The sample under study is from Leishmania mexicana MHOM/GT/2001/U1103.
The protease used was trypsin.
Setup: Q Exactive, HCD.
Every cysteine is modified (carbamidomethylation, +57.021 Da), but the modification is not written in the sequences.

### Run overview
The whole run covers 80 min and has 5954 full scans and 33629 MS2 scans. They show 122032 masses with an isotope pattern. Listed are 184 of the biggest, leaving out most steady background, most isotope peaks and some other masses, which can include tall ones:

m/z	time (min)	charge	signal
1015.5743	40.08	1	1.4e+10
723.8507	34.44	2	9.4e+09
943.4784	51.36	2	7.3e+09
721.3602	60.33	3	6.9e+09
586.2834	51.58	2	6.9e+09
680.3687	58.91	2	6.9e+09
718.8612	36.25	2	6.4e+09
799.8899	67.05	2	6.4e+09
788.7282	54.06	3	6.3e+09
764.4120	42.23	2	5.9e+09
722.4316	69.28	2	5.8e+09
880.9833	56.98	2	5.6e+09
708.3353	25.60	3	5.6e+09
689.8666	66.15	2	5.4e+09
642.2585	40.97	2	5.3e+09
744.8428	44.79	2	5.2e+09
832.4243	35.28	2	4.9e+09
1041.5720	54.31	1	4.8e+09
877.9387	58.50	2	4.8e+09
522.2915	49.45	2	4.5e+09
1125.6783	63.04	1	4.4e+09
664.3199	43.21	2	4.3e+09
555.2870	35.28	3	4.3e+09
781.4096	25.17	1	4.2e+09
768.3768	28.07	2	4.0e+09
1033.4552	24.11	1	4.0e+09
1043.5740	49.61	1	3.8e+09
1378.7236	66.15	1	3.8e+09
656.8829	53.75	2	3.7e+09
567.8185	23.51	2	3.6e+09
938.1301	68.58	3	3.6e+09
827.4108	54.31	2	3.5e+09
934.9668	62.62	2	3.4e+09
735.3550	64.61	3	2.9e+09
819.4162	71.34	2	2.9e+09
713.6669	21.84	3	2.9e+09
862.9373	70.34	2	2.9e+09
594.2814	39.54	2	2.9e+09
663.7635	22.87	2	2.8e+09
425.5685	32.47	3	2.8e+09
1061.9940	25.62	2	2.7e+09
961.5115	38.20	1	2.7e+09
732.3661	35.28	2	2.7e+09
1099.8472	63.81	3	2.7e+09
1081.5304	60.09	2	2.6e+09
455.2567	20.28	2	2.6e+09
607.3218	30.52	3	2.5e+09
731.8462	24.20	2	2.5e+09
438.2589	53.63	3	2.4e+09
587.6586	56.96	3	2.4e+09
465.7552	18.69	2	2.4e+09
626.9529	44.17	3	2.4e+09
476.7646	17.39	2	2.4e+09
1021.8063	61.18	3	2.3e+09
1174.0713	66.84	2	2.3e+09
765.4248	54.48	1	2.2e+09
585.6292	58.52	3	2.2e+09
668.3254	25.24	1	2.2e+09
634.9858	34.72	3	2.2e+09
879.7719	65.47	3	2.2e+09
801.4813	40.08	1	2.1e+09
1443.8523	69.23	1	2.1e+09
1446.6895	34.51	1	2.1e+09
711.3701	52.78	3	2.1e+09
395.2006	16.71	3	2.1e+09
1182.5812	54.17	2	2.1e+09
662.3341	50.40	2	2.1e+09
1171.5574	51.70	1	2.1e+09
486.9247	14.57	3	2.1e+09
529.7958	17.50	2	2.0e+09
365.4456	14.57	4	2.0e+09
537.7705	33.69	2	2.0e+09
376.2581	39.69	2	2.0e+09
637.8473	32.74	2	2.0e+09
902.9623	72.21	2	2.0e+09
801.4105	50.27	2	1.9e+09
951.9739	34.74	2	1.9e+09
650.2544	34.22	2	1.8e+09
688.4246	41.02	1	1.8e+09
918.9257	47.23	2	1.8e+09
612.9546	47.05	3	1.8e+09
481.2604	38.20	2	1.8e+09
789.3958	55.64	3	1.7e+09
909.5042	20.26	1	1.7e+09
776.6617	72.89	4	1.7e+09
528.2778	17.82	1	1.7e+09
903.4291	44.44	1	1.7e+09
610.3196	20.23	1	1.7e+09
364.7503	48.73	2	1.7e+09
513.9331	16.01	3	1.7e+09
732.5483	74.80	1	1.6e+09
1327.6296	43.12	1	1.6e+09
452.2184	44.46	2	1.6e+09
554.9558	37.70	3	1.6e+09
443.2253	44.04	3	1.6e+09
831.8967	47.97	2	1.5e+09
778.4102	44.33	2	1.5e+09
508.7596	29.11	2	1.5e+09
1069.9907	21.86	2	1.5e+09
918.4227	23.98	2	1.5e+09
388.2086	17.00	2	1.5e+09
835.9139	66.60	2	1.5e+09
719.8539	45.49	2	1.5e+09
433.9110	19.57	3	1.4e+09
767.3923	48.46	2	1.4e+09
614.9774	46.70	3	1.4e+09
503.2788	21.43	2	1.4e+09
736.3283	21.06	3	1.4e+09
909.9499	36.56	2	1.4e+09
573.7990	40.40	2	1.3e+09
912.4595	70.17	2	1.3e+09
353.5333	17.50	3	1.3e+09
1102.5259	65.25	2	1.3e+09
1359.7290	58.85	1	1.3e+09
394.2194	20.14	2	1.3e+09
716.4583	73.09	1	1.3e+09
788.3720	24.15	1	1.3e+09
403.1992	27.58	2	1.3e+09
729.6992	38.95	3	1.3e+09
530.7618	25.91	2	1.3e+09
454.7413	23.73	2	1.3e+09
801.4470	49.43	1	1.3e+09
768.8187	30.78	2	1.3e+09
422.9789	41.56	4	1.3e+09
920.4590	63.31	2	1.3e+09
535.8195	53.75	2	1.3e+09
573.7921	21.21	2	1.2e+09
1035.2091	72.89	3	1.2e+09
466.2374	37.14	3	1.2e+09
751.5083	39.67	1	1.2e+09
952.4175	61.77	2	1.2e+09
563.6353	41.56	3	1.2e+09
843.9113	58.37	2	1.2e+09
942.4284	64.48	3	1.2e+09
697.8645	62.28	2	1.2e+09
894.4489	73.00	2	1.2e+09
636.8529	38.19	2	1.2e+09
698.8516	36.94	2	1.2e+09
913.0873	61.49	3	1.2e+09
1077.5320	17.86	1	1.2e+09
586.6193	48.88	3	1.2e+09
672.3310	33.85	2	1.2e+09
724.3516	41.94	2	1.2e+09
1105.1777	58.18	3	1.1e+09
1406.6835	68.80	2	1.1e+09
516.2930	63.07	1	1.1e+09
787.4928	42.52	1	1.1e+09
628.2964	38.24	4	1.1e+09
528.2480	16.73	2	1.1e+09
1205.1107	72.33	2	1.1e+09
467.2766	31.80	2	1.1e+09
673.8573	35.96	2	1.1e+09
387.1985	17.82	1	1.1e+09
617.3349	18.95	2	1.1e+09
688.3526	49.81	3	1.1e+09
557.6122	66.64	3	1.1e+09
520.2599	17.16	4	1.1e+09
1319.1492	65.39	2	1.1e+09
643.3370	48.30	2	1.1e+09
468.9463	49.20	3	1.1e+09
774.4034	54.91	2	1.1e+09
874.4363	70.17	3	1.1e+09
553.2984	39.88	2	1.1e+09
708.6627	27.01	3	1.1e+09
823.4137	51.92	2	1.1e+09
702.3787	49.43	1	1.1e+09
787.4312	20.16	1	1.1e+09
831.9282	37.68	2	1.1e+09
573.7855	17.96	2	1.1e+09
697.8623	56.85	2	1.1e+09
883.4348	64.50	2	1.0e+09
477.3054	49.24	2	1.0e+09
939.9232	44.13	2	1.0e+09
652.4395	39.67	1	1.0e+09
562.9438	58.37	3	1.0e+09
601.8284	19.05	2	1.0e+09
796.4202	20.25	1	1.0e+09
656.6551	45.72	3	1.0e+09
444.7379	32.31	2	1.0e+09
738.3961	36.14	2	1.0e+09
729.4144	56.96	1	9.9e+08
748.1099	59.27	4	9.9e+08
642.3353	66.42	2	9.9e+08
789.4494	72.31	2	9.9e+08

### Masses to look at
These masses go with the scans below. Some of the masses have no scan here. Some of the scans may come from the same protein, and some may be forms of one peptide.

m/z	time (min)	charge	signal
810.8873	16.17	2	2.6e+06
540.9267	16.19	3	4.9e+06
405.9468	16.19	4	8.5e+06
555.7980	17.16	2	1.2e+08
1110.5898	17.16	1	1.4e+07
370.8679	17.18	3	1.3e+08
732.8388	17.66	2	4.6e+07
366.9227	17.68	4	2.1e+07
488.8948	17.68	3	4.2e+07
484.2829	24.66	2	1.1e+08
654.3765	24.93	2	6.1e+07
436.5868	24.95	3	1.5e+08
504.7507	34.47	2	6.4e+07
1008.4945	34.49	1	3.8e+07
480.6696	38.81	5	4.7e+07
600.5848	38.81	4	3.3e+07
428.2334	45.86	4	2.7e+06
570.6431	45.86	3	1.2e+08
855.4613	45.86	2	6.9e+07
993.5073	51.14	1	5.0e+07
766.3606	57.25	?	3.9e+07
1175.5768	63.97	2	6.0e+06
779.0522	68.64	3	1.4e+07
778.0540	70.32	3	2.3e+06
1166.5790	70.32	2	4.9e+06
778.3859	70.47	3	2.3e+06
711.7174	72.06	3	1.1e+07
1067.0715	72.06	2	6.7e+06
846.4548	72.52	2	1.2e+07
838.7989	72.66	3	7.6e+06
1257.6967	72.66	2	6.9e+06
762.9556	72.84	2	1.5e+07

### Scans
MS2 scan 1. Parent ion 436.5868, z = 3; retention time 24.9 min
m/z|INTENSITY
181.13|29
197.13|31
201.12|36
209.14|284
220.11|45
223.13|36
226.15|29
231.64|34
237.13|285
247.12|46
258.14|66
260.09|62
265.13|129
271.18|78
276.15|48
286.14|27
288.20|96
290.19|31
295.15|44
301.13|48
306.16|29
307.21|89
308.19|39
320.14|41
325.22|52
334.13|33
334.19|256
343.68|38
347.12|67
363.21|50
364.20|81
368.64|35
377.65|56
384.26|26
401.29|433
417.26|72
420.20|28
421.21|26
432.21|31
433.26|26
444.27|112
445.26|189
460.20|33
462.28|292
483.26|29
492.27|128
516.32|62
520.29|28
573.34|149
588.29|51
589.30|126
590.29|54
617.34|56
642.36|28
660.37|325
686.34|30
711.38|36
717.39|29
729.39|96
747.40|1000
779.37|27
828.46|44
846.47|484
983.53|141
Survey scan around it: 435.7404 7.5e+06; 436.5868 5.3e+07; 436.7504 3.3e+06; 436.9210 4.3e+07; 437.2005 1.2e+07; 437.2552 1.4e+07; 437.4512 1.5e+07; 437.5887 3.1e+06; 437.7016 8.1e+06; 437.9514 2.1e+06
Peak annotations: 747.40 y7, 846.47 y8, 401.29 y3, 660.37 y6, 462.28 b4, 237.13 internal VH, 209.14 internal VH-CO, 334.19 internal PVH, 445.26 b4-NH3, 573.34 y5, 983.53 y9, 492.27 y9²⁺, 444.27 b4-H2O, 729.39 y7-H2O, 288.20 y2, 307.21 b3-H2O, 271.18 y2-NH3, 347.12 internal SSGD, 260.09 internal SGD, 516.32 y4, 325.22 b3, 828.46 y8-H2O, 308.19 b3-NH3, 223.13 b4-NH3²⁺, 231.64 b4²⁺, 197.13 internal PV, 483.26 y9-H2O²⁺, 226.15 b2, 520.29 internal PVHVS, 642.36 y6-H2O, 286.14 internal GDL, 433.26 internal PVHV, 384.26 y3-NH3
Sequence: KPVHVSSGDLLR
Reliability: 99%
Source protein: Adenylate kinase (LMXM_21_1250, E9AVA9)

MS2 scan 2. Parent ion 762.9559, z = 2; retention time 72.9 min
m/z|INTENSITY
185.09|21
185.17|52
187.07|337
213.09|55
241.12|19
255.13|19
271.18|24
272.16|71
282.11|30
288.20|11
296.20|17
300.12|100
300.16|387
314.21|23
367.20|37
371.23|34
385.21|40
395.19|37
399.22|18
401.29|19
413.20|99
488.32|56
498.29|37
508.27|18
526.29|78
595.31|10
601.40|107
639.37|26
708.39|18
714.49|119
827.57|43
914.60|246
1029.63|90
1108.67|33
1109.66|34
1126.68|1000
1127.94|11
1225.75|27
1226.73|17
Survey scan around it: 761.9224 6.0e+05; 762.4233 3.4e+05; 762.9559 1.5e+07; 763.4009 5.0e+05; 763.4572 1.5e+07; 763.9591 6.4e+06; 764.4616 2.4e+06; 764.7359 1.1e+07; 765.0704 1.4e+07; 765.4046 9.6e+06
Peak annotations: 1126.68 y10, 300.16 b3, 187.07 b2, 914.60 y8, 714.49 y6, 601.40 y5, 300.12 internal PDS, 413.20 internal PDSL, 1029.63 y9, 526.29 internal PDSLI, 272.16 a3, 488.32 y4, 213.09 internal PD, 827.57 y7, 371.23 a4, 1109.66 y10-NH3, 1108.67 y10-H2O, 282.11 internal PDS-H2O, 1225.75 y11, 271.18 y2-NH3, 314.21 internal SLI, 185.09 internal PD-CO, 401.29 y3, 399.22 b4, 296.20 internal SLI-H2O, 288.20 y2
Sequence: GELVPDSLIISIIR
Reliability: 99%
Source protein: Adenylate kinase (LMXM_21_1250, E9AVA9)

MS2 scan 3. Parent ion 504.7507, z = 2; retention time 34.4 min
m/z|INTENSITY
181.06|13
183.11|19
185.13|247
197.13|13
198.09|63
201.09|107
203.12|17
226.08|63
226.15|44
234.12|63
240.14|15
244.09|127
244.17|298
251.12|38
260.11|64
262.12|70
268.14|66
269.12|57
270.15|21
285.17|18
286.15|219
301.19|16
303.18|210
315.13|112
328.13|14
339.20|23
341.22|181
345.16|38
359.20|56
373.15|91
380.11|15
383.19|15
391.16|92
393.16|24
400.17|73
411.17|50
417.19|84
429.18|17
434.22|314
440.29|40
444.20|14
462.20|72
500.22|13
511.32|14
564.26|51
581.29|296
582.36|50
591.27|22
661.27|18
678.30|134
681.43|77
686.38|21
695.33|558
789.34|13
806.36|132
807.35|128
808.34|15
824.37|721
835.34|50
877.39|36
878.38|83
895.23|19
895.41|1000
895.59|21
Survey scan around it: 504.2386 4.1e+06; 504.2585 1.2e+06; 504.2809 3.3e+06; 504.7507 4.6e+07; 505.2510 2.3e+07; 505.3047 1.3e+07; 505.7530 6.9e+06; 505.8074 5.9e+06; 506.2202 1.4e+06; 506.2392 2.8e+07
Peak annotations: 895.41 y7, 824.37 y6, 695.33 y5, 434.22 y3, 581.29 y4, 185.13 b2, 286.15 y2-NH3, 303.18 y2, 678.30 y5-NH3, 806.36 y6-H2O, 807.35 y6-NH3, 244.09 internal EN, 315.13 internal AEN, 201.09 internal AE, 391.16 internal ENF, 373.15 internal ENF-H2O, 417.19 y3-NH3, 878.38 y7-NH3, 462.20 internal AENF, 262.12 internal NF, 260.11 internal MQ, 234.12 internal NF-CO, 226.08 internal EN-H2O, 564.26 y4-NH3, 877.39 y7-H2O, 393.16 internal NFM, 285.17 y2-H2O
Sequence: IAENFMQR
Reliability: 99%
Source protein: Adenylate kinase (LMXM_21_1250, E9AVA9)

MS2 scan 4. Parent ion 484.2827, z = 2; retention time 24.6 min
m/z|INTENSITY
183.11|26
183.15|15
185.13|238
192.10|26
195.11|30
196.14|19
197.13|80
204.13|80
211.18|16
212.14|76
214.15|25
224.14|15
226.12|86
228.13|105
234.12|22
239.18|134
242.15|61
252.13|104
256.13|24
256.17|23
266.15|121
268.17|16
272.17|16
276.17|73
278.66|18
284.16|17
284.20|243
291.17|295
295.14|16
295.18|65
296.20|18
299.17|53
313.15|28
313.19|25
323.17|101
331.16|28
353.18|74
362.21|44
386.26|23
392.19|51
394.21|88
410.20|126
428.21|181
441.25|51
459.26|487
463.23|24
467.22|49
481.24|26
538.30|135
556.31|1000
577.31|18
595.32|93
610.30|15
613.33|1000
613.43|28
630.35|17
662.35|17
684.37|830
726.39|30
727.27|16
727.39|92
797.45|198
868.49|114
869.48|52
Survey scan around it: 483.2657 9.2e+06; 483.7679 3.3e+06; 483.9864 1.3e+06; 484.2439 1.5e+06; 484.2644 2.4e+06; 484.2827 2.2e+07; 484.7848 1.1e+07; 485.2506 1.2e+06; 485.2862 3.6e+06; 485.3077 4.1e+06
Peak annotations: 556.31 y6, 613.33 y7, 684.37 y8, 459.26 y5, 291.17 y3, 284.20 b3, 185.13 internal AL, 797.45 y9, 538.30 y6-H2O, 410.20 internal PPASG, 266.15 internal PPA, 868.49 y10, 252.13 internal GPP, 323.17 internal AGPP, 595.32 y7-H2O, 226.12 internal AGP, 204.13 y2, 353.18 internal PPAS, 242.15 internal LAG, 441.25 y5-H2O, 362.21 y4, 195.11 internal PP, 313.15 internal PASG, 313.19 internal ALAG, 256.13 internal PAS, 256.17 internal ALA, 278.66 y6²⁺
Sequence: VALAGPPASGK
Reliability: 99%
Source protein: Adenylate kinase (LMXM_21_1250, E9AVA9)

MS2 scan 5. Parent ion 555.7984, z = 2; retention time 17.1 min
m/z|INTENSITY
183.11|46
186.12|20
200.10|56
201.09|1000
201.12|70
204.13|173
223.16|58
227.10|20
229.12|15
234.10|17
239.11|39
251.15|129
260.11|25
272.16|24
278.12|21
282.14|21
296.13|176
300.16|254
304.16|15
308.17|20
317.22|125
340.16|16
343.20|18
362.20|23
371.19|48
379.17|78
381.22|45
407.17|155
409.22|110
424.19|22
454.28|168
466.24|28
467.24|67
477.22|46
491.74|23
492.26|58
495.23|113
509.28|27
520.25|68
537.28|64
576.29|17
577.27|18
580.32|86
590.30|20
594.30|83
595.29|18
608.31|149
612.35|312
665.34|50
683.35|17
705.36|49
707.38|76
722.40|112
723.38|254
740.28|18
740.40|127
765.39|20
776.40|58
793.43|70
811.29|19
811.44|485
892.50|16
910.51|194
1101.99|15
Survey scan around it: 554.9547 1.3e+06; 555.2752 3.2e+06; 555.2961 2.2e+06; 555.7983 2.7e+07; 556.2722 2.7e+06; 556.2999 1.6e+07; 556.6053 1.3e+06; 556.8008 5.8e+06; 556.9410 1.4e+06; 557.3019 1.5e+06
Peak annotations: 201.09 b2, 811.44 y8, 612.35 y6, 300.16 b3, 723.38 y7-NH3, 910.51 y9, 296.13 internal GTH, 204.13 y2, 454.28 y4, 251.15 internal HL, 740.40 y7, 317.22 y3, 722.40 y7-H2O, 409.22 internal GTHL, 793.43 y8-H2O, 201.12 internal EV-CO, 223.16 internal HL-CO, 200.10 internal AQ, 371.19 b4, 239.11 internal TH, 272.16 a3, 424.19 internal QGTH, 282.14 b3-H2O, 278.12 internal GTH-H2O, 186.12 y2-H2O, 308.17 internal HLG, 343.20 a4, 892.50 y9-H2O, 229.12 internal EV
Sequence: AEVAQGTHLGK
Reliability: 99%
Source protein: Adenylate kinase (LMXM_21_1250, E9AVA9)

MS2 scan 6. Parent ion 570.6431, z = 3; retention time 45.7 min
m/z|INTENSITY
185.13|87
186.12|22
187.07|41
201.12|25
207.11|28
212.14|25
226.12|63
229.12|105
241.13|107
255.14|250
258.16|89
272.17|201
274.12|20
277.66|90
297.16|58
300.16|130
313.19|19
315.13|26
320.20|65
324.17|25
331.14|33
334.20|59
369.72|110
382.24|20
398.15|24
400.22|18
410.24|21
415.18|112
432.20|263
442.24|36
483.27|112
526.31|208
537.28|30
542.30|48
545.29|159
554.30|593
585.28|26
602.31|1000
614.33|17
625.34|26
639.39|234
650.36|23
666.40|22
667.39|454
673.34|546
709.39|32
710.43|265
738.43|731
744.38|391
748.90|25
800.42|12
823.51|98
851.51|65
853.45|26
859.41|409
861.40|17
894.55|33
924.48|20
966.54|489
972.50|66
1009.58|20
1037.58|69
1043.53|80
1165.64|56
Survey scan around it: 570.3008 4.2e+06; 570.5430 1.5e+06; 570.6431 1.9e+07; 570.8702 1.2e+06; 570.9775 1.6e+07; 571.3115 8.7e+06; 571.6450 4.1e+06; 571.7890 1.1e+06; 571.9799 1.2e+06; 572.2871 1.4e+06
Peak annotations: 602.31 y5, 738.43 b7, 554.30 b5, 673.34 y6, 966.54 b9, 667.39 b6, 859.41 y8, 744.38 y7, 710.43 a7, 432.20 y3, 255.14 y2-NH3, 639.39 a6, 526.31 a5, 272.17 y2, 545.29 y4, 300.16 internal ALD, 415.18 y3-NH3, 483.27 b4, 369.72 b7²⁺, 241.13 b2-NH3, 229.12 internal LD, 823.51 a8, 277.66 b5²⁺, 258.16 b2, 185.13 internal AI, 1043.53 y10, 1037.58 b10, 972.50 y9, 851.51 b8, 226.12 internal PQ, 334.20 b6²⁺, 297.16 internal PQA, 1165.64 b12, 187.07 internal DA, 331.14 internal GLC, 537.28 b5-NH3, 585.28 y5-NH3, 315.13 internal DAAG, 201.12 internal LD-CO, 650.36 b6-NH3, 410.24 internal PQAI, 1009.58 a10, 274.12 internal LC, 313.19 internal QAI, 614.33 y12²⁺
Sequence: TRPQAIALDAAGLCPR
Reliability: 99%
Source protein: Adenylate kinase (LMXM_21_1250, E9AVA9)

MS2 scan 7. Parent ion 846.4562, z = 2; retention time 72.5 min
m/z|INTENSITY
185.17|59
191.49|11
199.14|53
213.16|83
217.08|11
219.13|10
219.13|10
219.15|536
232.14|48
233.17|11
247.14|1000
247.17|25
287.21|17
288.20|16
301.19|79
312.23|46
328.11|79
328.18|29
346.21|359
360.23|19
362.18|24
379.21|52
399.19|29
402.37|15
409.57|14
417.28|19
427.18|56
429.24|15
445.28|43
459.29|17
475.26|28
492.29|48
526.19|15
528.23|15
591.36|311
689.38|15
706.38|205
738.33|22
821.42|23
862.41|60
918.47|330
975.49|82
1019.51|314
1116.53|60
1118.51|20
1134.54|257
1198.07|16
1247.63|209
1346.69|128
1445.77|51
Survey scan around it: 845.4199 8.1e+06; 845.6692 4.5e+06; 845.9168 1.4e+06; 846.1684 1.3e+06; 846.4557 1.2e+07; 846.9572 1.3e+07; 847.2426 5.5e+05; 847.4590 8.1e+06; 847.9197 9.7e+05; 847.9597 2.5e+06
Peak annotations: 247.14 b2, 219.15 a2, 346.21 b3, 918.47 y8, 1019.51 y9, 591.36 y5, 1134.54 y10, 1247.63 y11, 706.38 y6, 1346.69 y12, 213.16 internal VL, 328.11 internal PDD, 1116.53 y10-H2O, 185.17 internal VL-CO, 427.18 internal PDDV, 199.14 internal VV, 379.21 y3, 1445.77 y13, 492.29 y4, 232.14 y2, 312.23 internal VVL, 445.28 b4, 328.18 internal VLD, 475.26 y4-NH3, 362.18 y3-NH3, 821.42 y7, 417.28 a4, 360.23 internal VLF, 459.29 internal FVVL, 217.08 internal DT
Sequence: VFVVLDTPDDVLFGR
Reliability: 99%
Source protein: Adenylate kinase (LMXM_21_1250, E9AVA9)

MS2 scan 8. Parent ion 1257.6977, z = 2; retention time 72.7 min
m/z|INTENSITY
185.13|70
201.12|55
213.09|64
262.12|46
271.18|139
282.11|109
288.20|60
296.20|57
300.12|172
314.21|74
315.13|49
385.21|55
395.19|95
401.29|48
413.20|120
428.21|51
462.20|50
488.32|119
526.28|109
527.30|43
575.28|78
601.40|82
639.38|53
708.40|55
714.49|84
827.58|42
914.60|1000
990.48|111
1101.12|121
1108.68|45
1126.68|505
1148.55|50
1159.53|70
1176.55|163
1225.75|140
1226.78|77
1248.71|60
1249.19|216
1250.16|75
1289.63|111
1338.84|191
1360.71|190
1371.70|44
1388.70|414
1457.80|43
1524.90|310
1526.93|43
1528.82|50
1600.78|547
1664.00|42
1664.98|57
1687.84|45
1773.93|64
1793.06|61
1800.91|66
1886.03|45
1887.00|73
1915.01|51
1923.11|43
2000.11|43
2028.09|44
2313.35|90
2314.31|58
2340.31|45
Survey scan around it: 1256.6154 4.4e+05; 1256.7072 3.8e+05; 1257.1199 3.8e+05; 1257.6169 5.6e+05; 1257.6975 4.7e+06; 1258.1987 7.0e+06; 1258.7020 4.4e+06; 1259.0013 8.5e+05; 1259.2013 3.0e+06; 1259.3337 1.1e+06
Compared with scan 2, the neutral mass is about 989.48 Da heavier. Recurring here: that scan's y3, y4, y5, y6, y7, y8, y10 and y11. Moved by the same mass: that scan's b2 to 1176.55 (b10 here), b3 to 1289.63 (b11 here), b4 to 1388.70 (b12 here).
Peak annotations: 914.60 y8, 1600.78 b14, 1126.68 y10, 1388.70 b12, 1524.90 y14, 1249.19 precursor-NH3²⁺, 1338.84 y12, 1360.71 a12, 300.12 internal PDS, 1176.55 b10, 1225.75 y11, 271.18 y2-NH3, 1101.12 y19²⁺, 413.20 internal PDSL, 488.32 y4, 990.48 b8, 1289.63 b11, 282.11 internal PDS-H2O, 526.28 internal PDSLI, 714.49 y6, 601.40 y5, 575.28 b5, 314.21 internal SLI, 1159.53 b10-NH3, 185.13 b2, 1800.91 b16, 213.09 internal PD, 1248.71 precursor-H2O²⁺, 288.20 y2, 296.20 internal SLI-H2O, 201.12 internal SL, 639.38 internal PDSLII, 428.21 b4, 1148.55 a10, 462.20 internal AENF, 315.13 internal AEN, 401.29 y3, 262.12 internal NF, 2340.31 b21, 1687.84 b15, 1108.68 y10-H2O, 1371.70 b12-NH3, 1923.11 y17-NH3, 827.58 y7, 1664.00 y15-NH3
Sequence: IAENFMQRGELVPDSLIISIIR
Reliability: 99%
Source protein: Adenylate kinase (LMXM_21_1250, E9AVA9)

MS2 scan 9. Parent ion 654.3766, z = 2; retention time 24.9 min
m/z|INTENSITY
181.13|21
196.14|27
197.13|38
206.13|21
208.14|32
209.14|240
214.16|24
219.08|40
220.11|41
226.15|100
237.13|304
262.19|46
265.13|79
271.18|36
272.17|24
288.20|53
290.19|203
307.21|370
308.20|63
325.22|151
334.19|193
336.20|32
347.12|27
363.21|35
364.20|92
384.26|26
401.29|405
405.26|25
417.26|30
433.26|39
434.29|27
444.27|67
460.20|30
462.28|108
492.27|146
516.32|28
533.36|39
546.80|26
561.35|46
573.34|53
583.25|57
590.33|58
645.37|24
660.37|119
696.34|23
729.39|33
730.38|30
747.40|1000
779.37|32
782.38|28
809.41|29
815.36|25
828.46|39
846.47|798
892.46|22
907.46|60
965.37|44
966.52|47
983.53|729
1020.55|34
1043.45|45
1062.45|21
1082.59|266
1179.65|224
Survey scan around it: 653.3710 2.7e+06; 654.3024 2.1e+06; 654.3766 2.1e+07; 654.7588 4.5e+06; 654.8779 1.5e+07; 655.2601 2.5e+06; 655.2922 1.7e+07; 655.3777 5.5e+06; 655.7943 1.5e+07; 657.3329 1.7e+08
The same neutral mass as scan 1, at another charge and at about the same time. Shared peaks include that scan's b4, y2, y3, y6, y7, y8, y9 and y9²⁺.
Peak annotations: 747.40 y7, 846.47 y8, 983.53 y9, 401.29 y3, 307.21 b3-H2O, 237.13 internal VH, 1082.59 y10, 209.14 internal VH-CO, 1179.65 y11, 334.19 internal PVH, 325.22 b3, 492.27 y9²⁺, 660.37 y6, 462.28 b4, 226.15 b2, 444.27 b4-H2O, 308.20 b3-NH3, 907.46 b9, 590.33 y11²⁺, 288.20 y2, 561.35 b5, 828.46 y8-H2O, 533.36 a5, 197.13 internal PV, 271.18 y2-NH3, 1020.55 b10, 729.39 y7-H2O, 336.20 internal VHV, 208.14 b2-H2O, 730.38 y7-NH3, 434.29 a4, 347.12 internal SSGD, 384.26 y3-NH3, 645.37 precursor-H2O²⁺
Sequence: KPVHVSSGDLLR
Reliability: 99%
Source protein: Adenylate kinase (LMXM_21_1250, E9AVA9)

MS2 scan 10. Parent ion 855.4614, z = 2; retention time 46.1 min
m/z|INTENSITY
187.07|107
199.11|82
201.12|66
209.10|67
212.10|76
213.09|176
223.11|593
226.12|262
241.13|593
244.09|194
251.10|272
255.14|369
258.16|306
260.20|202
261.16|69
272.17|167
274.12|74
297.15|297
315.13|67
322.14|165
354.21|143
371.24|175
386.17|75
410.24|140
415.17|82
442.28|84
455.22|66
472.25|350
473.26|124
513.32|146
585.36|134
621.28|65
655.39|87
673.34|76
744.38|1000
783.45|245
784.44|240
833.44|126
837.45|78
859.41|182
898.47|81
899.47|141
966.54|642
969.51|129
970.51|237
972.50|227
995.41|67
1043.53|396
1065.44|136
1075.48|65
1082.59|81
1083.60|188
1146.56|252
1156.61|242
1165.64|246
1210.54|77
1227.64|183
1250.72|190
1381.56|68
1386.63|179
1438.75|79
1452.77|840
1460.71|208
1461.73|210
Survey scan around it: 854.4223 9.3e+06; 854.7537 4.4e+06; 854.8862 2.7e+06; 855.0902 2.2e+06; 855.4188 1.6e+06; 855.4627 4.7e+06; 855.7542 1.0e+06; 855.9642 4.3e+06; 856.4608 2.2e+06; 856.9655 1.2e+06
Same neutral mass as scan 6, in a different charge state and at about the same time. Recurring here: scan 6's b9, b12, y2, y6, y7, y8, y9 and y10.
Peak annotations: 744.38 y7, 1452.77 y14, 966.54 b9, 241.13 b2-NH3, 1043.53 y10, 255.14 y2-NH3, 258.16 b2, 297.15 internal PQA, 226.12 internal PQ, 1165.64 b12, 1156.61 y11, 972.50 y9, 1227.64 y12, 859.41 y8, 272.17 y2, 410.24 internal PQAI, 187.07 internal DA, 415.17 y3-NH3, 1438.75 b14, 673.34 y6, 274.12 internal LC, 315.13 internal DAAG
Sequence: TRPQAIALDAAGLCPR
Reliability: 99%
Source protein: Adenylate kinase (LMXM_21_1250, E9AVA9)

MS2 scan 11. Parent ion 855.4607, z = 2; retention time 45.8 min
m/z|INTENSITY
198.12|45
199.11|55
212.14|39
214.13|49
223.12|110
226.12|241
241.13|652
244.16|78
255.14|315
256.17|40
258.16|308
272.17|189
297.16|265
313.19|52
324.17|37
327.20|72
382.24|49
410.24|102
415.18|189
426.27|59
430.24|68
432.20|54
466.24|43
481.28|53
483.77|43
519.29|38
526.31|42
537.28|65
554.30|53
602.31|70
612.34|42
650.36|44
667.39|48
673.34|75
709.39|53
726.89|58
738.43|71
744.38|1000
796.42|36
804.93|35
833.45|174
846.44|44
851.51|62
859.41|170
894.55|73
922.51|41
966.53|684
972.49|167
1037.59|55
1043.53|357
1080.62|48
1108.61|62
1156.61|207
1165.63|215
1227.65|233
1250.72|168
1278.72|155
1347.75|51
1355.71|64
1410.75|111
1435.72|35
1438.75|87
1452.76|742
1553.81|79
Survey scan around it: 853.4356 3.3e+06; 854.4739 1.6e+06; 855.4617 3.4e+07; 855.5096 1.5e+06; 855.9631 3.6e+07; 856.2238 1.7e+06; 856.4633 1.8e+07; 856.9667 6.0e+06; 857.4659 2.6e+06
The same neutral mass as scan 6, in a different charge state and at about the same time. Shared peaks include scan 6's y2, y3, y5, y6, y7, y8, y9 and y10.
Peak annotations: 744.38 y7, 1452.76 y14, 966.53 b9, 241.13 b2-NH3, 1043.53 y10, 255.14 y2-NH3, 258.16 b2, 297.16 internal PQA, 226.12 internal PQ, 1227.65 y12, 1165.63 b12, 1156.61 y11, 272.17 y2, 415.18 y3-NH3, 859.41 y8, 1250.72 a13, 972.49 y9, 1278.72 b13, 1410.75 a14, 410.24 internal PQAI, 1438.75 b14, 673.34 y6, 738.43 b7, 602.31 y5, 537.28 b5-NH3, 1355.71 y13, 851.51 b8, 1108.61 b11, 726.89 y14²⁺, 432.20 y3, 481.28 internal PQAIA, 554.30 b5, 313.19 internal QAI, 667.39 b6, 1080.62 a11, 198.12 internal PQ-CO, 650.36 b6-NH3, 483.77 b9²⁺, 466.24 b4-NH3, 526.31 a5, 256.17 internal AIA, 519.29 b10²⁺, 796.42 y15-NH3²⁺, 804.93 y15²⁺
Sequence: TRPQAIALDAAGLCPR
Reliability: 99%
Source protein: Adenylate kinase (LMXM_21_1250, E9AVA9)

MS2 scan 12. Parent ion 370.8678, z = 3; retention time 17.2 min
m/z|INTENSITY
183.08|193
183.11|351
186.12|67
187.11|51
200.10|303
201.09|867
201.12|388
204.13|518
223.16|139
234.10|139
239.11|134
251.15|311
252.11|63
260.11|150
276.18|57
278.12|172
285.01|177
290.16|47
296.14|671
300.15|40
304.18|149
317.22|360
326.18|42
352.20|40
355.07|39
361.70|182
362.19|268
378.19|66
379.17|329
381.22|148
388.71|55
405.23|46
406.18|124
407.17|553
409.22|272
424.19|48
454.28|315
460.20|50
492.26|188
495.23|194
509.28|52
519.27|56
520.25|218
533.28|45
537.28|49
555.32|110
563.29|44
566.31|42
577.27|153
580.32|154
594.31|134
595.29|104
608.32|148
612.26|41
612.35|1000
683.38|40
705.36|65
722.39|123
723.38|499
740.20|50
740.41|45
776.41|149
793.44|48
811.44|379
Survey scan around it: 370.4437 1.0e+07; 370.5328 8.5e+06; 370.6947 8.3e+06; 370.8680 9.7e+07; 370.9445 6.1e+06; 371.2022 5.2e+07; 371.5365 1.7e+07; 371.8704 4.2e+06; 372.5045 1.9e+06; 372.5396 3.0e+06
Same neutral mass as scan 5, in a different charge state and at about the same time. Recurring here: scan 5's b2, b3, y2, y3, y4, y6 and y8.
Peak annotations: 612.35 y6, 201.09 b2, 296.14 internal GTH, 204.13 y2, 723.38 y7-NH3, 811.44 y8, 317.22 y3, 454.28 y4, 251.15 internal HL, 200.10 internal AQ, 409.22 internal GTHL, 362.19 y7-NH3²⁺, 183.08 b2-H2O, 361.70 y7-H2O²⁺, 278.12 internal GTH-H2O, 304.18 y9³⁺, 223.16 internal HL-CO, 239.11 internal TH, 722.39 y7-H2O, 555.32 y5, 186.12 y2-H2O, 187.11 y2-NH3, 424.19 internal QGTH, 300.15 b3, 352.20 internal THL
Sequence: AEVAQGTHLGK
Reliability: 99%
Source protein: Adenylate kinase (LMXM_21_1250, E9AVA9)

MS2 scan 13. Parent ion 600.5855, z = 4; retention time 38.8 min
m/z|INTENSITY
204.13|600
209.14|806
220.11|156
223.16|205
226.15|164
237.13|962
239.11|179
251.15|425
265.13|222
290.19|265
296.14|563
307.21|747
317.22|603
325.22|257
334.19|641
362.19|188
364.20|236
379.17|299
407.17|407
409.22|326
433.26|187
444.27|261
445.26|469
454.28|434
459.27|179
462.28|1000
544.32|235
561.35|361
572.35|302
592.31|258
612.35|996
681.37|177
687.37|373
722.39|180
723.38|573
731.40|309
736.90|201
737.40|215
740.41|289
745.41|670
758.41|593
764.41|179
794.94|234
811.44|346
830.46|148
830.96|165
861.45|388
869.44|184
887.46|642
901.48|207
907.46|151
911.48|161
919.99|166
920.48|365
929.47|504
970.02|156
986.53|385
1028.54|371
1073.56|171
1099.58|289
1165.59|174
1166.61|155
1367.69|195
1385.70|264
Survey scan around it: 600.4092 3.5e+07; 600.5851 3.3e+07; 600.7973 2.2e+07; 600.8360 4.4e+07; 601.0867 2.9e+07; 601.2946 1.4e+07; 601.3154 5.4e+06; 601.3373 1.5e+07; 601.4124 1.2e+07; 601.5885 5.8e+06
Relative to scan 9, this peptide measures about 1091.57 Da heavier. Shared peaks include that scan's b2, b3, b4, b5 and b9.
Peak annotations: 462.28 b4, 612.35 y6, 237.13 internal VH, 209.14 internal VH-CO, 307.21 b3-H2O, 745.41 b14²⁺, 334.19 internal PVH, 317.22 y3, 204.13 y2, 723.38 y7-NH3, 296.14 internal GTH, 445.26 b4-NH3, 454.28 y4, 251.15 internal HL, 561.35 b5, 811.44 y8, 409.22 internal GTHL, 740.41 y7, 444.27 b4-H2O, 325.22 b3, 544.32 b5-NH3, 794.94 b15²⁺, 737.40 b14-NH3²⁺ 13C, 223.16 internal HL-CO, 736.90 b14-NH3²⁺, 362.19 y7-NH3²⁺, 433.26 internal PVHV, 722.39 y7-H2O, 239.11 internal TH, 919.99 y18²⁺, 830.96 b16²⁺ 13C, 226.15 b2, 911.48 y18-NH3²⁺, 907.46 b9, 830.46 b16²⁺
Sequence: KPVHVSSGDLLRAEVAQGTHLGK
Reliability: 99%
Source protein: Adenylate kinase (LMXM_21_1250, E9AVA9)

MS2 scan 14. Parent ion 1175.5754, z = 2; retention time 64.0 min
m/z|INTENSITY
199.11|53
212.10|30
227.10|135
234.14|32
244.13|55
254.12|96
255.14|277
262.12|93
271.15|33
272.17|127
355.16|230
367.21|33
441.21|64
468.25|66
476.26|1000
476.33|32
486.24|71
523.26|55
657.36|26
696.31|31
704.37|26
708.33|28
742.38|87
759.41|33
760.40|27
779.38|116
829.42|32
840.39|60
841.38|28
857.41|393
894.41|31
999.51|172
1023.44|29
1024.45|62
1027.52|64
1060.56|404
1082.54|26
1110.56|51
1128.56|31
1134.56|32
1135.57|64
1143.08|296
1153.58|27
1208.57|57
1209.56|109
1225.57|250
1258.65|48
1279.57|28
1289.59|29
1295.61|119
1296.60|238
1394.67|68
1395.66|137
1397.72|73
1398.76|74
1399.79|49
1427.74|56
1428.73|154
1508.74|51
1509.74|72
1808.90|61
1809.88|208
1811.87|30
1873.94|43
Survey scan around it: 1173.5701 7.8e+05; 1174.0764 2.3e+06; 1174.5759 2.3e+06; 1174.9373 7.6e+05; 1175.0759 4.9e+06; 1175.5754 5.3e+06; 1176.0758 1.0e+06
Peak annotations: 476.26 y4, 1060.56 y9, 857.41 b7, 1143.08 precursor-CH4SO²⁺, 255.14 y2-NH3, 1809.88 b16-CH4SO, 1428.73 y13-CH4SO, 272.17 y2, 254.12 b2-NH3, 742.38 b6, 468.25 b4-NH3, 1027.52 b9, 840.39 b7-NH3, 1110.56 b10-CH4SO, 367.21 b3-NH3, 271.15 b2, 829.42 a7, 1289.59 b11, 704.37 y6
Sequence: NRLTQEDAVM[Oxidation]N[Deamidated]GWLLDGFPR via the M+1 peak
Reliability: 90%
Source protein: Adenylate kinase (LMXM_21_1250, E9AVA9)

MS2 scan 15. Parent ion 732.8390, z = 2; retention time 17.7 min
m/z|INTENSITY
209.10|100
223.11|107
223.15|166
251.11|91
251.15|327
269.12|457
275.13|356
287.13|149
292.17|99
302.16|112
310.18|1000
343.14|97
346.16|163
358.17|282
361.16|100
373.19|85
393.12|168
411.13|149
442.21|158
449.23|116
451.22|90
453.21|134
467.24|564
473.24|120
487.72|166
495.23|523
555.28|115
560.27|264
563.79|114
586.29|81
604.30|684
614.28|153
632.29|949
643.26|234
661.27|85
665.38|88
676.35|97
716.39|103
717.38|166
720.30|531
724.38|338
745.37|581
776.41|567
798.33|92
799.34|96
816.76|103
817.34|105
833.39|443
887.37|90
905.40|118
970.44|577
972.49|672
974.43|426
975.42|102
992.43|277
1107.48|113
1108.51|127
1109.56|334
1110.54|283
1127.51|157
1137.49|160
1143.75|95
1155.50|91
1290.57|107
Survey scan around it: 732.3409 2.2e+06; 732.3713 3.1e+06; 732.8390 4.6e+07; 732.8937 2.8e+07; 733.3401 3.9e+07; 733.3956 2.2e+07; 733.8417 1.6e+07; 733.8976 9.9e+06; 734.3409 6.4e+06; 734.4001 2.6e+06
Peak annotations: 310.18 y2, 632.29 b6, 604.30 a6, 745.37 b7, 970.44 y7, 467.24 a5, 720.30 y5, 495.23 b5, 269.12 b3-H2O, 833.39 y6, 974.43 b9-H2O, 275.13 internal HH, 251.15 internal HI, 358.17 b4, 992.43 b9, 560.27 y4, 393.12 internal CSY-H2O, 223.15 internal HI-CO, 717.38 a7, 487.72 b9-H2O²⁺, 346.16 internal AHH, 1137.49 b10-H2O, 1127.51 a10, 614.28 b6-H2O, 287.13 b3, 411.13 internal CSY, 453.21 b8²⁺, 473.24 y3, 905.40 b8, 975.42 b9-NH3, 361.16 internal ICS, 209.10 internal AH, 292.17 y2-H2O, 343.14 internal ICS-H2O, 1155.50 b10, 373.19 b7²⁺
Sequence: GTQAHHICSYYK
Reliability: 99%
Source protein: Adenylate kinase (LMXM_21_1250, E9AVA9)

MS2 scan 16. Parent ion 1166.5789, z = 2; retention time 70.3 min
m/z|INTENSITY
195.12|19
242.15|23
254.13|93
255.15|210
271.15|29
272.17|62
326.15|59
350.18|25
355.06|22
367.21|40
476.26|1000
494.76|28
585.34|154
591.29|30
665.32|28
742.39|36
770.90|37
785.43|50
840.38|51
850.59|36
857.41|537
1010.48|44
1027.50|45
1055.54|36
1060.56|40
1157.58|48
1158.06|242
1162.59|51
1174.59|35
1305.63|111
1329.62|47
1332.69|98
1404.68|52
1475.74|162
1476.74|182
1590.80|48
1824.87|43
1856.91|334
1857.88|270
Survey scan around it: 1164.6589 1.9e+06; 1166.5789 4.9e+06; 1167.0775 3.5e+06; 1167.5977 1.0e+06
Peak annotations: 476.26 y4, 857.41 b7, 1856.91 b16, 1158.06 precursor-NH3²⁺, 255.15 y2-NH3, 1476.74 y13 13C, 1475.74 y13, 1305.63 y11, 254.13 b2-NH3, 272.17 y2, 840.38 b7-NH3, 1157.58 precursor-H2O²⁺, 1590.80 y14, 1329.62 b12, 1027.50 b9, 1010.48 b9-NH3, 367.21 b3-NH3, 1060.56 y9, 742.39 b6, 1174.59 y10, 591.29 y5, 271.15 b2, 665.32 b12²⁺
Sequence: NRLTQEDAVMNGWLLDGFPR
Reliability: 99%
Source protein: Adenylate kinase (LMXM_21_1250, E9AVA9)

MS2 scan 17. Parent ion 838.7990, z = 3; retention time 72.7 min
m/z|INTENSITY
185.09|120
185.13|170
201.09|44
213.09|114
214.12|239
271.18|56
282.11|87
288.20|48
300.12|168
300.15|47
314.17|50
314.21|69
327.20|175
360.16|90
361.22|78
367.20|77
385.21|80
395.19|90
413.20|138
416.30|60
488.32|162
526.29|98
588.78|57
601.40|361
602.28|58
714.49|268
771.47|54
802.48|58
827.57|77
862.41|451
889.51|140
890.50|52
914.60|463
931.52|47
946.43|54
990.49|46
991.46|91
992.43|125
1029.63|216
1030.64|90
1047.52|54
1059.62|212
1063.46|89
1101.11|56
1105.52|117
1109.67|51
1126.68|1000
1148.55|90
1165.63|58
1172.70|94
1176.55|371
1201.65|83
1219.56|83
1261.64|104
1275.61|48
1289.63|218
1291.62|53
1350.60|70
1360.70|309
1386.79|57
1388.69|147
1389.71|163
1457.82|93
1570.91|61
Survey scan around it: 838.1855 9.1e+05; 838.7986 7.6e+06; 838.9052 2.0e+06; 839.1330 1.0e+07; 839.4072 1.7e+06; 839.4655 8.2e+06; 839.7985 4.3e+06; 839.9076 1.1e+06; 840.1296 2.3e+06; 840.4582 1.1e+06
The same neutral mass as scan 8, in a different charge state and at about the same time. The peaks in common include that scan's y2, y4, y5, y6, y7, y8, y10 and y19²⁺.
Peak annotations: 1126.68 y10, 914.60 y8, 1176.55 b10, 601.40 y5, 1360.70 a12, 714.49 y6, 1289.63 b11, 1029.63 y9, 185.13 b2, 300.12 internal PDS, 488.32 y4, 1388.69 b12, 413.20 internal PDSL, 185.09 internal PD-CO, 213.09 internal PD, 1261.64 a11, 526.29 internal PDSLI, 1148.55 a10, 282.11 internal PDS-H2O, 827.57 y7, 314.21 internal SLI, 1165.63 y20²⁺, 588.78 b10²⁺, 1101.11 y19²⁺, 271.18 y2-NH3, 1047.52 b9, 314.17 b3, 288.20 y2, 300.15 internal GEL, 990.49 b8, 201.09 internal AE
Sequence: IAENFMQRGELVPDSLIISIIR
Reliability: 99%
Source protein: Adenylate kinase (LMXM_21_1250, E9AVA9)

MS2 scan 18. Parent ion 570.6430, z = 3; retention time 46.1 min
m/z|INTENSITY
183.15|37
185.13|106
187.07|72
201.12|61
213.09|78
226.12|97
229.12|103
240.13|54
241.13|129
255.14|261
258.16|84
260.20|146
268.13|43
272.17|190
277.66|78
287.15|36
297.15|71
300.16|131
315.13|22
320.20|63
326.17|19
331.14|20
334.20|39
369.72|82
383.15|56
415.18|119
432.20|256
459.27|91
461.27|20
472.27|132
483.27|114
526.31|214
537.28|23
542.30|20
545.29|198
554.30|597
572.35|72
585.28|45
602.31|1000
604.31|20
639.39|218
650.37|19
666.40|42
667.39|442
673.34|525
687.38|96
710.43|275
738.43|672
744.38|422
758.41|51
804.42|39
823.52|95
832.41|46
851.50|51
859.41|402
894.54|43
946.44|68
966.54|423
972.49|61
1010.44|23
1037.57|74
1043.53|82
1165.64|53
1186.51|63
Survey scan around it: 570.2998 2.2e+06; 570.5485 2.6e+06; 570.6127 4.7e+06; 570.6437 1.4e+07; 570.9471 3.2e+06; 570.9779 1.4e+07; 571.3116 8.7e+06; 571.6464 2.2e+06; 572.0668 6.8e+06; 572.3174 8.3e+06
The same precursor as scan 6 and at about the same time. Recurring here: that scan's y3, y4, y5, y6, y7, y8, y9 and y10.
Peak annotations: 602.31 y5, 738.43 b7, 554.30 b5, 673.34 y6, 667.39 b6, 966.54 b9, 744.38 y7, 859.41 y8, 710.43 a7, 255.14 y2-NH3, 432.20 y3, 639.39 a6, 526.31 a5, 545.29 y4, 272.17 y2, 300.16 internal ALD, 241.13 b2-NH3, 415.18 y3-NH3, 483.27 b4, 185.13 internal AI, 229.12 internal LD, 226.12 internal PQ, 823.52 a8, 258.16 b2, 1043.53 y10, 369.72 b7²⁺, 277.66 b5²⁺, 1037.57 b10, 187.07 internal DA, 297.15 internal PQA, 201.12 internal LD-CO, 972.49 y9, 1165.64 b12, 851.50 b8, 585.28 y5-NH3, 334.20 b6²⁺, 537.28 b5-NH3, 315.13 internal DAAG, 331.14 internal GLC, 650.37 b6-NH3
Sequence: TRPQAIALDAAGLCPR
Reliability: 99%
Source protein: Adenylate kinase (LMXM_21_1250, E9AVA9)

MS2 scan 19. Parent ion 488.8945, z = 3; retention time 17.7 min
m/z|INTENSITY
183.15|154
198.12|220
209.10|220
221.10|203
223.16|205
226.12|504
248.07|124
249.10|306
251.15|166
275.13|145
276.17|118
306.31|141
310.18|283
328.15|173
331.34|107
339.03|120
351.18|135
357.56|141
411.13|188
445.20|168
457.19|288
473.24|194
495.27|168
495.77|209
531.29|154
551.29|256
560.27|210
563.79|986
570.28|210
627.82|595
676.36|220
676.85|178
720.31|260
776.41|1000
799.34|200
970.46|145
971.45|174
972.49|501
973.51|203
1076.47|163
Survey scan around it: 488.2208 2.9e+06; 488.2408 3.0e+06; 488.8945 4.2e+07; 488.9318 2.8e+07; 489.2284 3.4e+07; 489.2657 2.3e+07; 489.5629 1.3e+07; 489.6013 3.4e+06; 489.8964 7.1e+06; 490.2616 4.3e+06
The same neutral mass as scan 15, at another charge and at about the same time. Recurring here: scan 15's y2, y3, y4, y5 and y7.
Peak annotations: 310.18 y2, 720.31 y5, 560.27 y4, 473.24 y3, 970.46 y7
Sequence: GTQAHHICSYYK
Reliability: 90%
Source protein: Adenylate kinase (LMXM_21_1250, E9AVA9)

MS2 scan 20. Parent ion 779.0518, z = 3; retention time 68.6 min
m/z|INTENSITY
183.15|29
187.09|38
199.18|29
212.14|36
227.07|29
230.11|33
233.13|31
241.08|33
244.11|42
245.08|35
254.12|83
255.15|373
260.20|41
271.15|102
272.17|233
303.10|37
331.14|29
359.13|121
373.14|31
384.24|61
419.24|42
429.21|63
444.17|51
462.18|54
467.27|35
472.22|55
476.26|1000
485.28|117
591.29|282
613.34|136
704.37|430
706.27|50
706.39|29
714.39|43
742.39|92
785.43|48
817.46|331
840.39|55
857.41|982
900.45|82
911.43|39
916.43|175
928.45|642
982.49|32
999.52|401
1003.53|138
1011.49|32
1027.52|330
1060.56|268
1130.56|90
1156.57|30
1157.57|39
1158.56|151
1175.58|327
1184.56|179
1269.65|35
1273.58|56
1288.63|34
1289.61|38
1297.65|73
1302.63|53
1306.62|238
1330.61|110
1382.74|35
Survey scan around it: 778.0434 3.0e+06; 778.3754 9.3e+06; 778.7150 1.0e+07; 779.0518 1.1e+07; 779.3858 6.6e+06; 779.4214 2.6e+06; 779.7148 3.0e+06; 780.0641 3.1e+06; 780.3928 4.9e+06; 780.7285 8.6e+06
Peak annotations: 476.26 y4, 857.41 b7, 928.45 b8, 704.37 y6, 999.52 a9, 255.15 y2-NH3, 817.46 y7, 1027.52 b9, 1175.58 y10, 591.29 y5, 1060.56 y9, 1306.62 y11, 272.17 y2, 1158.56 b10, 1003.53 y8, 613.34 b5, 359.13 internal N[Deamidated]GW, 485.28 b4, 1330.61 b12, 271.15 b2, 742.39 b6, 1130.56 a10, 254.12 b2-NH3, 900.45 a8, 429.21 b7²⁺, 384.24 b3, 1273.58 b11, 472.22 internal N[Deamidated]GWL, 840.39 b7-NH3, 444.17 internal QEDA, 714.39 a6, 419.24 y3, 244.11 internal GW, 1157.57 y10-H2O, 467.27 b4-H2O, 245.08 internal ED, 230.11 internal TQ, 373.14 internal QED, 227.07 internal ED-H2O
Sequence: NRLTQEDAVMN[Deamidated]GWLLDGFPR via the M+2 peak
Reliability: 90%
Source protein: Adenylate kinase (LMXM_21_1250, E9AVA9)

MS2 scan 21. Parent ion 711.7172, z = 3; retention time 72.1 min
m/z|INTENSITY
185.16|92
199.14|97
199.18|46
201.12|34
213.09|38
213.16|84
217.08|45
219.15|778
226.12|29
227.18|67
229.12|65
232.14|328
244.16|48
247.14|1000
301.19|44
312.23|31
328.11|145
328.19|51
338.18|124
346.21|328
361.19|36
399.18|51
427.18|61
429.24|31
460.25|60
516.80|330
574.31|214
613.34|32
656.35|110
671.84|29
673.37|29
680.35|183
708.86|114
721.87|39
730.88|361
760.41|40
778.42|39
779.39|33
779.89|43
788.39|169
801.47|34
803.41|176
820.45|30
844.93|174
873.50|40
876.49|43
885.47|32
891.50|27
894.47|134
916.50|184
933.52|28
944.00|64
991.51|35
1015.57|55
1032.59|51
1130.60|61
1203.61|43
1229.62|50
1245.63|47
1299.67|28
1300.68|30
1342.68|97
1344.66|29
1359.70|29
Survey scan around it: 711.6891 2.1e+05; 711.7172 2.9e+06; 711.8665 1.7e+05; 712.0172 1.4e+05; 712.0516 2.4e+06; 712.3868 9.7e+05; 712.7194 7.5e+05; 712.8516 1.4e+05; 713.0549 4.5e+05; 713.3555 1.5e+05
Relative to scan 7, this peptide measures about 441.23 Da heavier. The peaks in common include scan 7's b2, b3 and y2. Shifted by that mass: that scan's y3 to 820.45 (y7 here), y4 to 933.52 (y8 here), y5 to 1032.59 (y9 here), y8 to 1359.70 (y12 here).
Peak annotations: 247.14 b2, 219.15 a2, 730.88 y13²⁺, 516.80 y9²⁺, 232.14 y2, 346.21 b3, 574.31 y10²⁺, 916.50 y8-NH3, 680.35 y12²⁺, 803.41 y7-NH3, 844.93 y15²⁺, 788.39 y14²⁺, 328.11 internal PDD, 894.47 y16²⁺, 656.35 y6-NH3, 199.14 internal VV, 1342.68 y12-NH3, 185.16 internal VL-CO, 213.16 internal VL, 229.12 internal LD, 944.00 y17²⁺, 427.18 internal PDDV, 1130.60 y10-NH3, 460.25 y4, 1015.57 y9-NH3, 1032.59 y9, 328.19 y6-H2O²⁺, 1245.63 y11-NH3, 217.08 internal DT, 779.89 y14-NH3²⁺, 721.87 y13-H2O²⁺, 213.09 internal PD, 361.19 y3, 201.12 internal LD-CO, 779.39 y14-H2O²⁺, 885.47 y16-H2O²⁺, 312.23 internal VVL, 820.45 y7, 673.37 y6, 671.84 y12-NH3²⁺, 1359.70 y12, 933.52 y8
Sequence: VFVVLDTPDDVLFGRVEGR
Reliability: 99%
Source protein: Adenylate kinase (LMXM_21_1250, E9AVA9)

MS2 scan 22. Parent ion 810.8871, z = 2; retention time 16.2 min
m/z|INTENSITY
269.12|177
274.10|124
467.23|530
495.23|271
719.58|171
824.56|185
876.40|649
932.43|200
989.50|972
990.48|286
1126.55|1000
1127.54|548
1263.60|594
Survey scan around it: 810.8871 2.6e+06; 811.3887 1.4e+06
Compared with scan 15, the neutral mass is about 156.10 Da heavier. The peaks in common include that scan's b5. Shifted by that mass: scan 15's y5 to 876.40 (y6 here), y6 to 989.50 (y7 here), y7 to 1126.55 (y8 here).
Peak annotations: 1126.55 y8, 989.50 y7, 876.40 y6, 1263.60 y9, 495.23 b5, 269.12 b3-H2O
Sequence: GTQAHHICSYYKR
Reliability: 90%
Source protein: Adenylate kinase (LMXM_21_1250, E9AVA9)

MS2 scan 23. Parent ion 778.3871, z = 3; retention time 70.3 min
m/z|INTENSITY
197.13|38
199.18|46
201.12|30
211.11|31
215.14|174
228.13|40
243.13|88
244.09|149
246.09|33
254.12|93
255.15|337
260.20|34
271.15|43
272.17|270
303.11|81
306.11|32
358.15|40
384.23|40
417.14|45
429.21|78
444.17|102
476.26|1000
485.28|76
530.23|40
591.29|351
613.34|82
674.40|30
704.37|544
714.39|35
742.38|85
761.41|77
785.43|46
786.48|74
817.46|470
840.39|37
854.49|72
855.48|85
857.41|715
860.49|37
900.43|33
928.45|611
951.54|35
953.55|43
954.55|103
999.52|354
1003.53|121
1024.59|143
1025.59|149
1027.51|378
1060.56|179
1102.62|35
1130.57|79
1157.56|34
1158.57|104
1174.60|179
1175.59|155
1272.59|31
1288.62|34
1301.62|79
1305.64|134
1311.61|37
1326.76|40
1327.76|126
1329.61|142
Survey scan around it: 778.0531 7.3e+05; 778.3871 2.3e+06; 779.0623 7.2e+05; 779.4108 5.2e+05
Peak annotations: 476.26 y4, 857.41 b7, 928.45 b8, 704.37 y6, 817.46 y7, 1027.51 b9, 999.52 a9, 591.29 y5, 255.15 y2-NH3, 272.17 y2, 1174.60 y10, 1060.56 y9, 215.14 internal LT, 1329.61 b12, 1305.64 y11, 1003.53 y8, 1158.57 b10, 444.17 internal QEDA, 254.12 b2-NH3, 742.38 b6, 613.34 b5, 303.11 internal MNG, 1130.57 a10, 429.21 b7²⁺, 485.28 b4, 271.15 b2, 358.15 internal NGW, 384.23 b3, 197.13 internal LT-H2O, 840.39 b7-NH3, 1311.61 b12-H2O, 714.39 a6, 1288.62 y11-NH3, 1157.56 y10-NH3, 246.09 internal MN, 1272.59 b11
Sequence: NRLTQEDAVMNGWLLDGFPR via the M+1 peak
Reliability: 99%
Source protein: Adenylate kinase (LMXM_21_1250, E9AVA9)

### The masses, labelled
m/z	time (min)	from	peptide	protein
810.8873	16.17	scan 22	GTQAHHICSYYKR	Adenylate kinase (E9AVA9)
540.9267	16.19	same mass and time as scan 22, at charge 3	GTQAHHICSYYKR	Adenylate kinase (E9AVA9)
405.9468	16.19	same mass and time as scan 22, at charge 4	GTQAHHICSYYKR	Adenylate kinase (E9AVA9)
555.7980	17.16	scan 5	AEVAQGTHLGK	Adenylate kinase (E9AVA9)
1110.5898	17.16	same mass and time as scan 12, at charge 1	AEVAQGTHLGK	Adenylate kinase (E9AVA9)
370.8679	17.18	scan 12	AEVAQGTHLGK	Adenylate kinase (E9AVA9)
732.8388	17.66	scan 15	GTQAHHICSYYK	Adenylate kinase (E9AVA9)
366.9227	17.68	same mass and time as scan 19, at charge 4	GTQAHHICSYYK	Adenylate kinase (E9AVA9)
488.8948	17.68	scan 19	GTQAHHICSYYK	Adenylate kinase (E9AVA9)
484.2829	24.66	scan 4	VALAGPPASGK	Adenylate kinase (E9AVA9)
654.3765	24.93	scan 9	KPVHVSSGDLLR	Adenylate kinase (E9AVA9)
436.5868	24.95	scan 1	KPVHVSSGDLLR	Adenylate kinase (E9AVA9)
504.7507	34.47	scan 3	IAENFMQR	Adenylate kinase (E9AVA9)
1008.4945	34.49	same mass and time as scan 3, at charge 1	IAENFMQR	Adenylate kinase (E9AVA9)
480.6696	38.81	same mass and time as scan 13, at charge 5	KPVHVSSGDLLRAEVAQGTHLGK	Adenylate kinase (E9AVA9)
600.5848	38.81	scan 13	KPVHVSSGDLLRAEVAQGTHLGK	Adenylate kinase (E9AVA9)
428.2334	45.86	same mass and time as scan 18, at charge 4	TRPQAIALDAAGLCPR	Adenylate kinase (E9AVA9)
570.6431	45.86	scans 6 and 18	TRPQAIALDAAGLCPR	Adenylate kinase (E9AVA9)
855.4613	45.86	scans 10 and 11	TRPQAIALDAAGLCPR	Adenylate kinase (E9AVA9)
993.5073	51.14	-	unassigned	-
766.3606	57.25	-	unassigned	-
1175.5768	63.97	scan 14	NRLTQEDAVM[Oxidation]N[Deamidated]GWLLDGFPR via the M+1 peak	Adenylate kinase (E9AVA9)
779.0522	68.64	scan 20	NRLTQEDAVMN[Deamidated]GWLLDGFPR via the M+2 peak	Adenylate kinase (E9AVA9)
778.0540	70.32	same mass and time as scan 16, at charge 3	NRLTQEDAVMNGWLLDGFPR	Adenylate kinase (E9AVA9)
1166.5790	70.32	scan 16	NRLTQEDAVMNGWLLDGFPR	Adenylate kinase (E9AVA9)
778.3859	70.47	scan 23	NRLTQEDAVMNGWLLDGFPR via the M+1 peak	Adenylate kinase (E9AVA9)
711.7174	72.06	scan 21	VFVVLDTPDDVLFGRVEGR	Adenylate kinase (E9AVA9)
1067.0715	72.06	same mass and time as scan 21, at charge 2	VFVVLDTPDDVLFGRVEGR	Adenylate kinase (E9AVA9)
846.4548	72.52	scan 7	VFVVLDTPDDVLFGR	Adenylate kinase (E9AVA9)
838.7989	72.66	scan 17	IAENFMQRGELVPDSLIISIIR	Adenylate kinase (E9AVA9)
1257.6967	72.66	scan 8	IAENFMQRGELVPDSLIISIIR	Adenylate kinase (E9AVA9)
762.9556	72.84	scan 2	GELVPDSLIISIIR	Adenylate kinase (E9AVA9)

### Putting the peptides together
- Scans 1, 2, 3, 4, 5, 6, 7, 8, 9, 10, 11, 12, 13, 14, 15, 16, 17, 18, 19, 20, 21, 22 and 23: 13 peptides of Adenylate kinase (LMXM_21_1250, E9AVA9). These scans cover residues 55-78 and 83-182 of its 269 residues.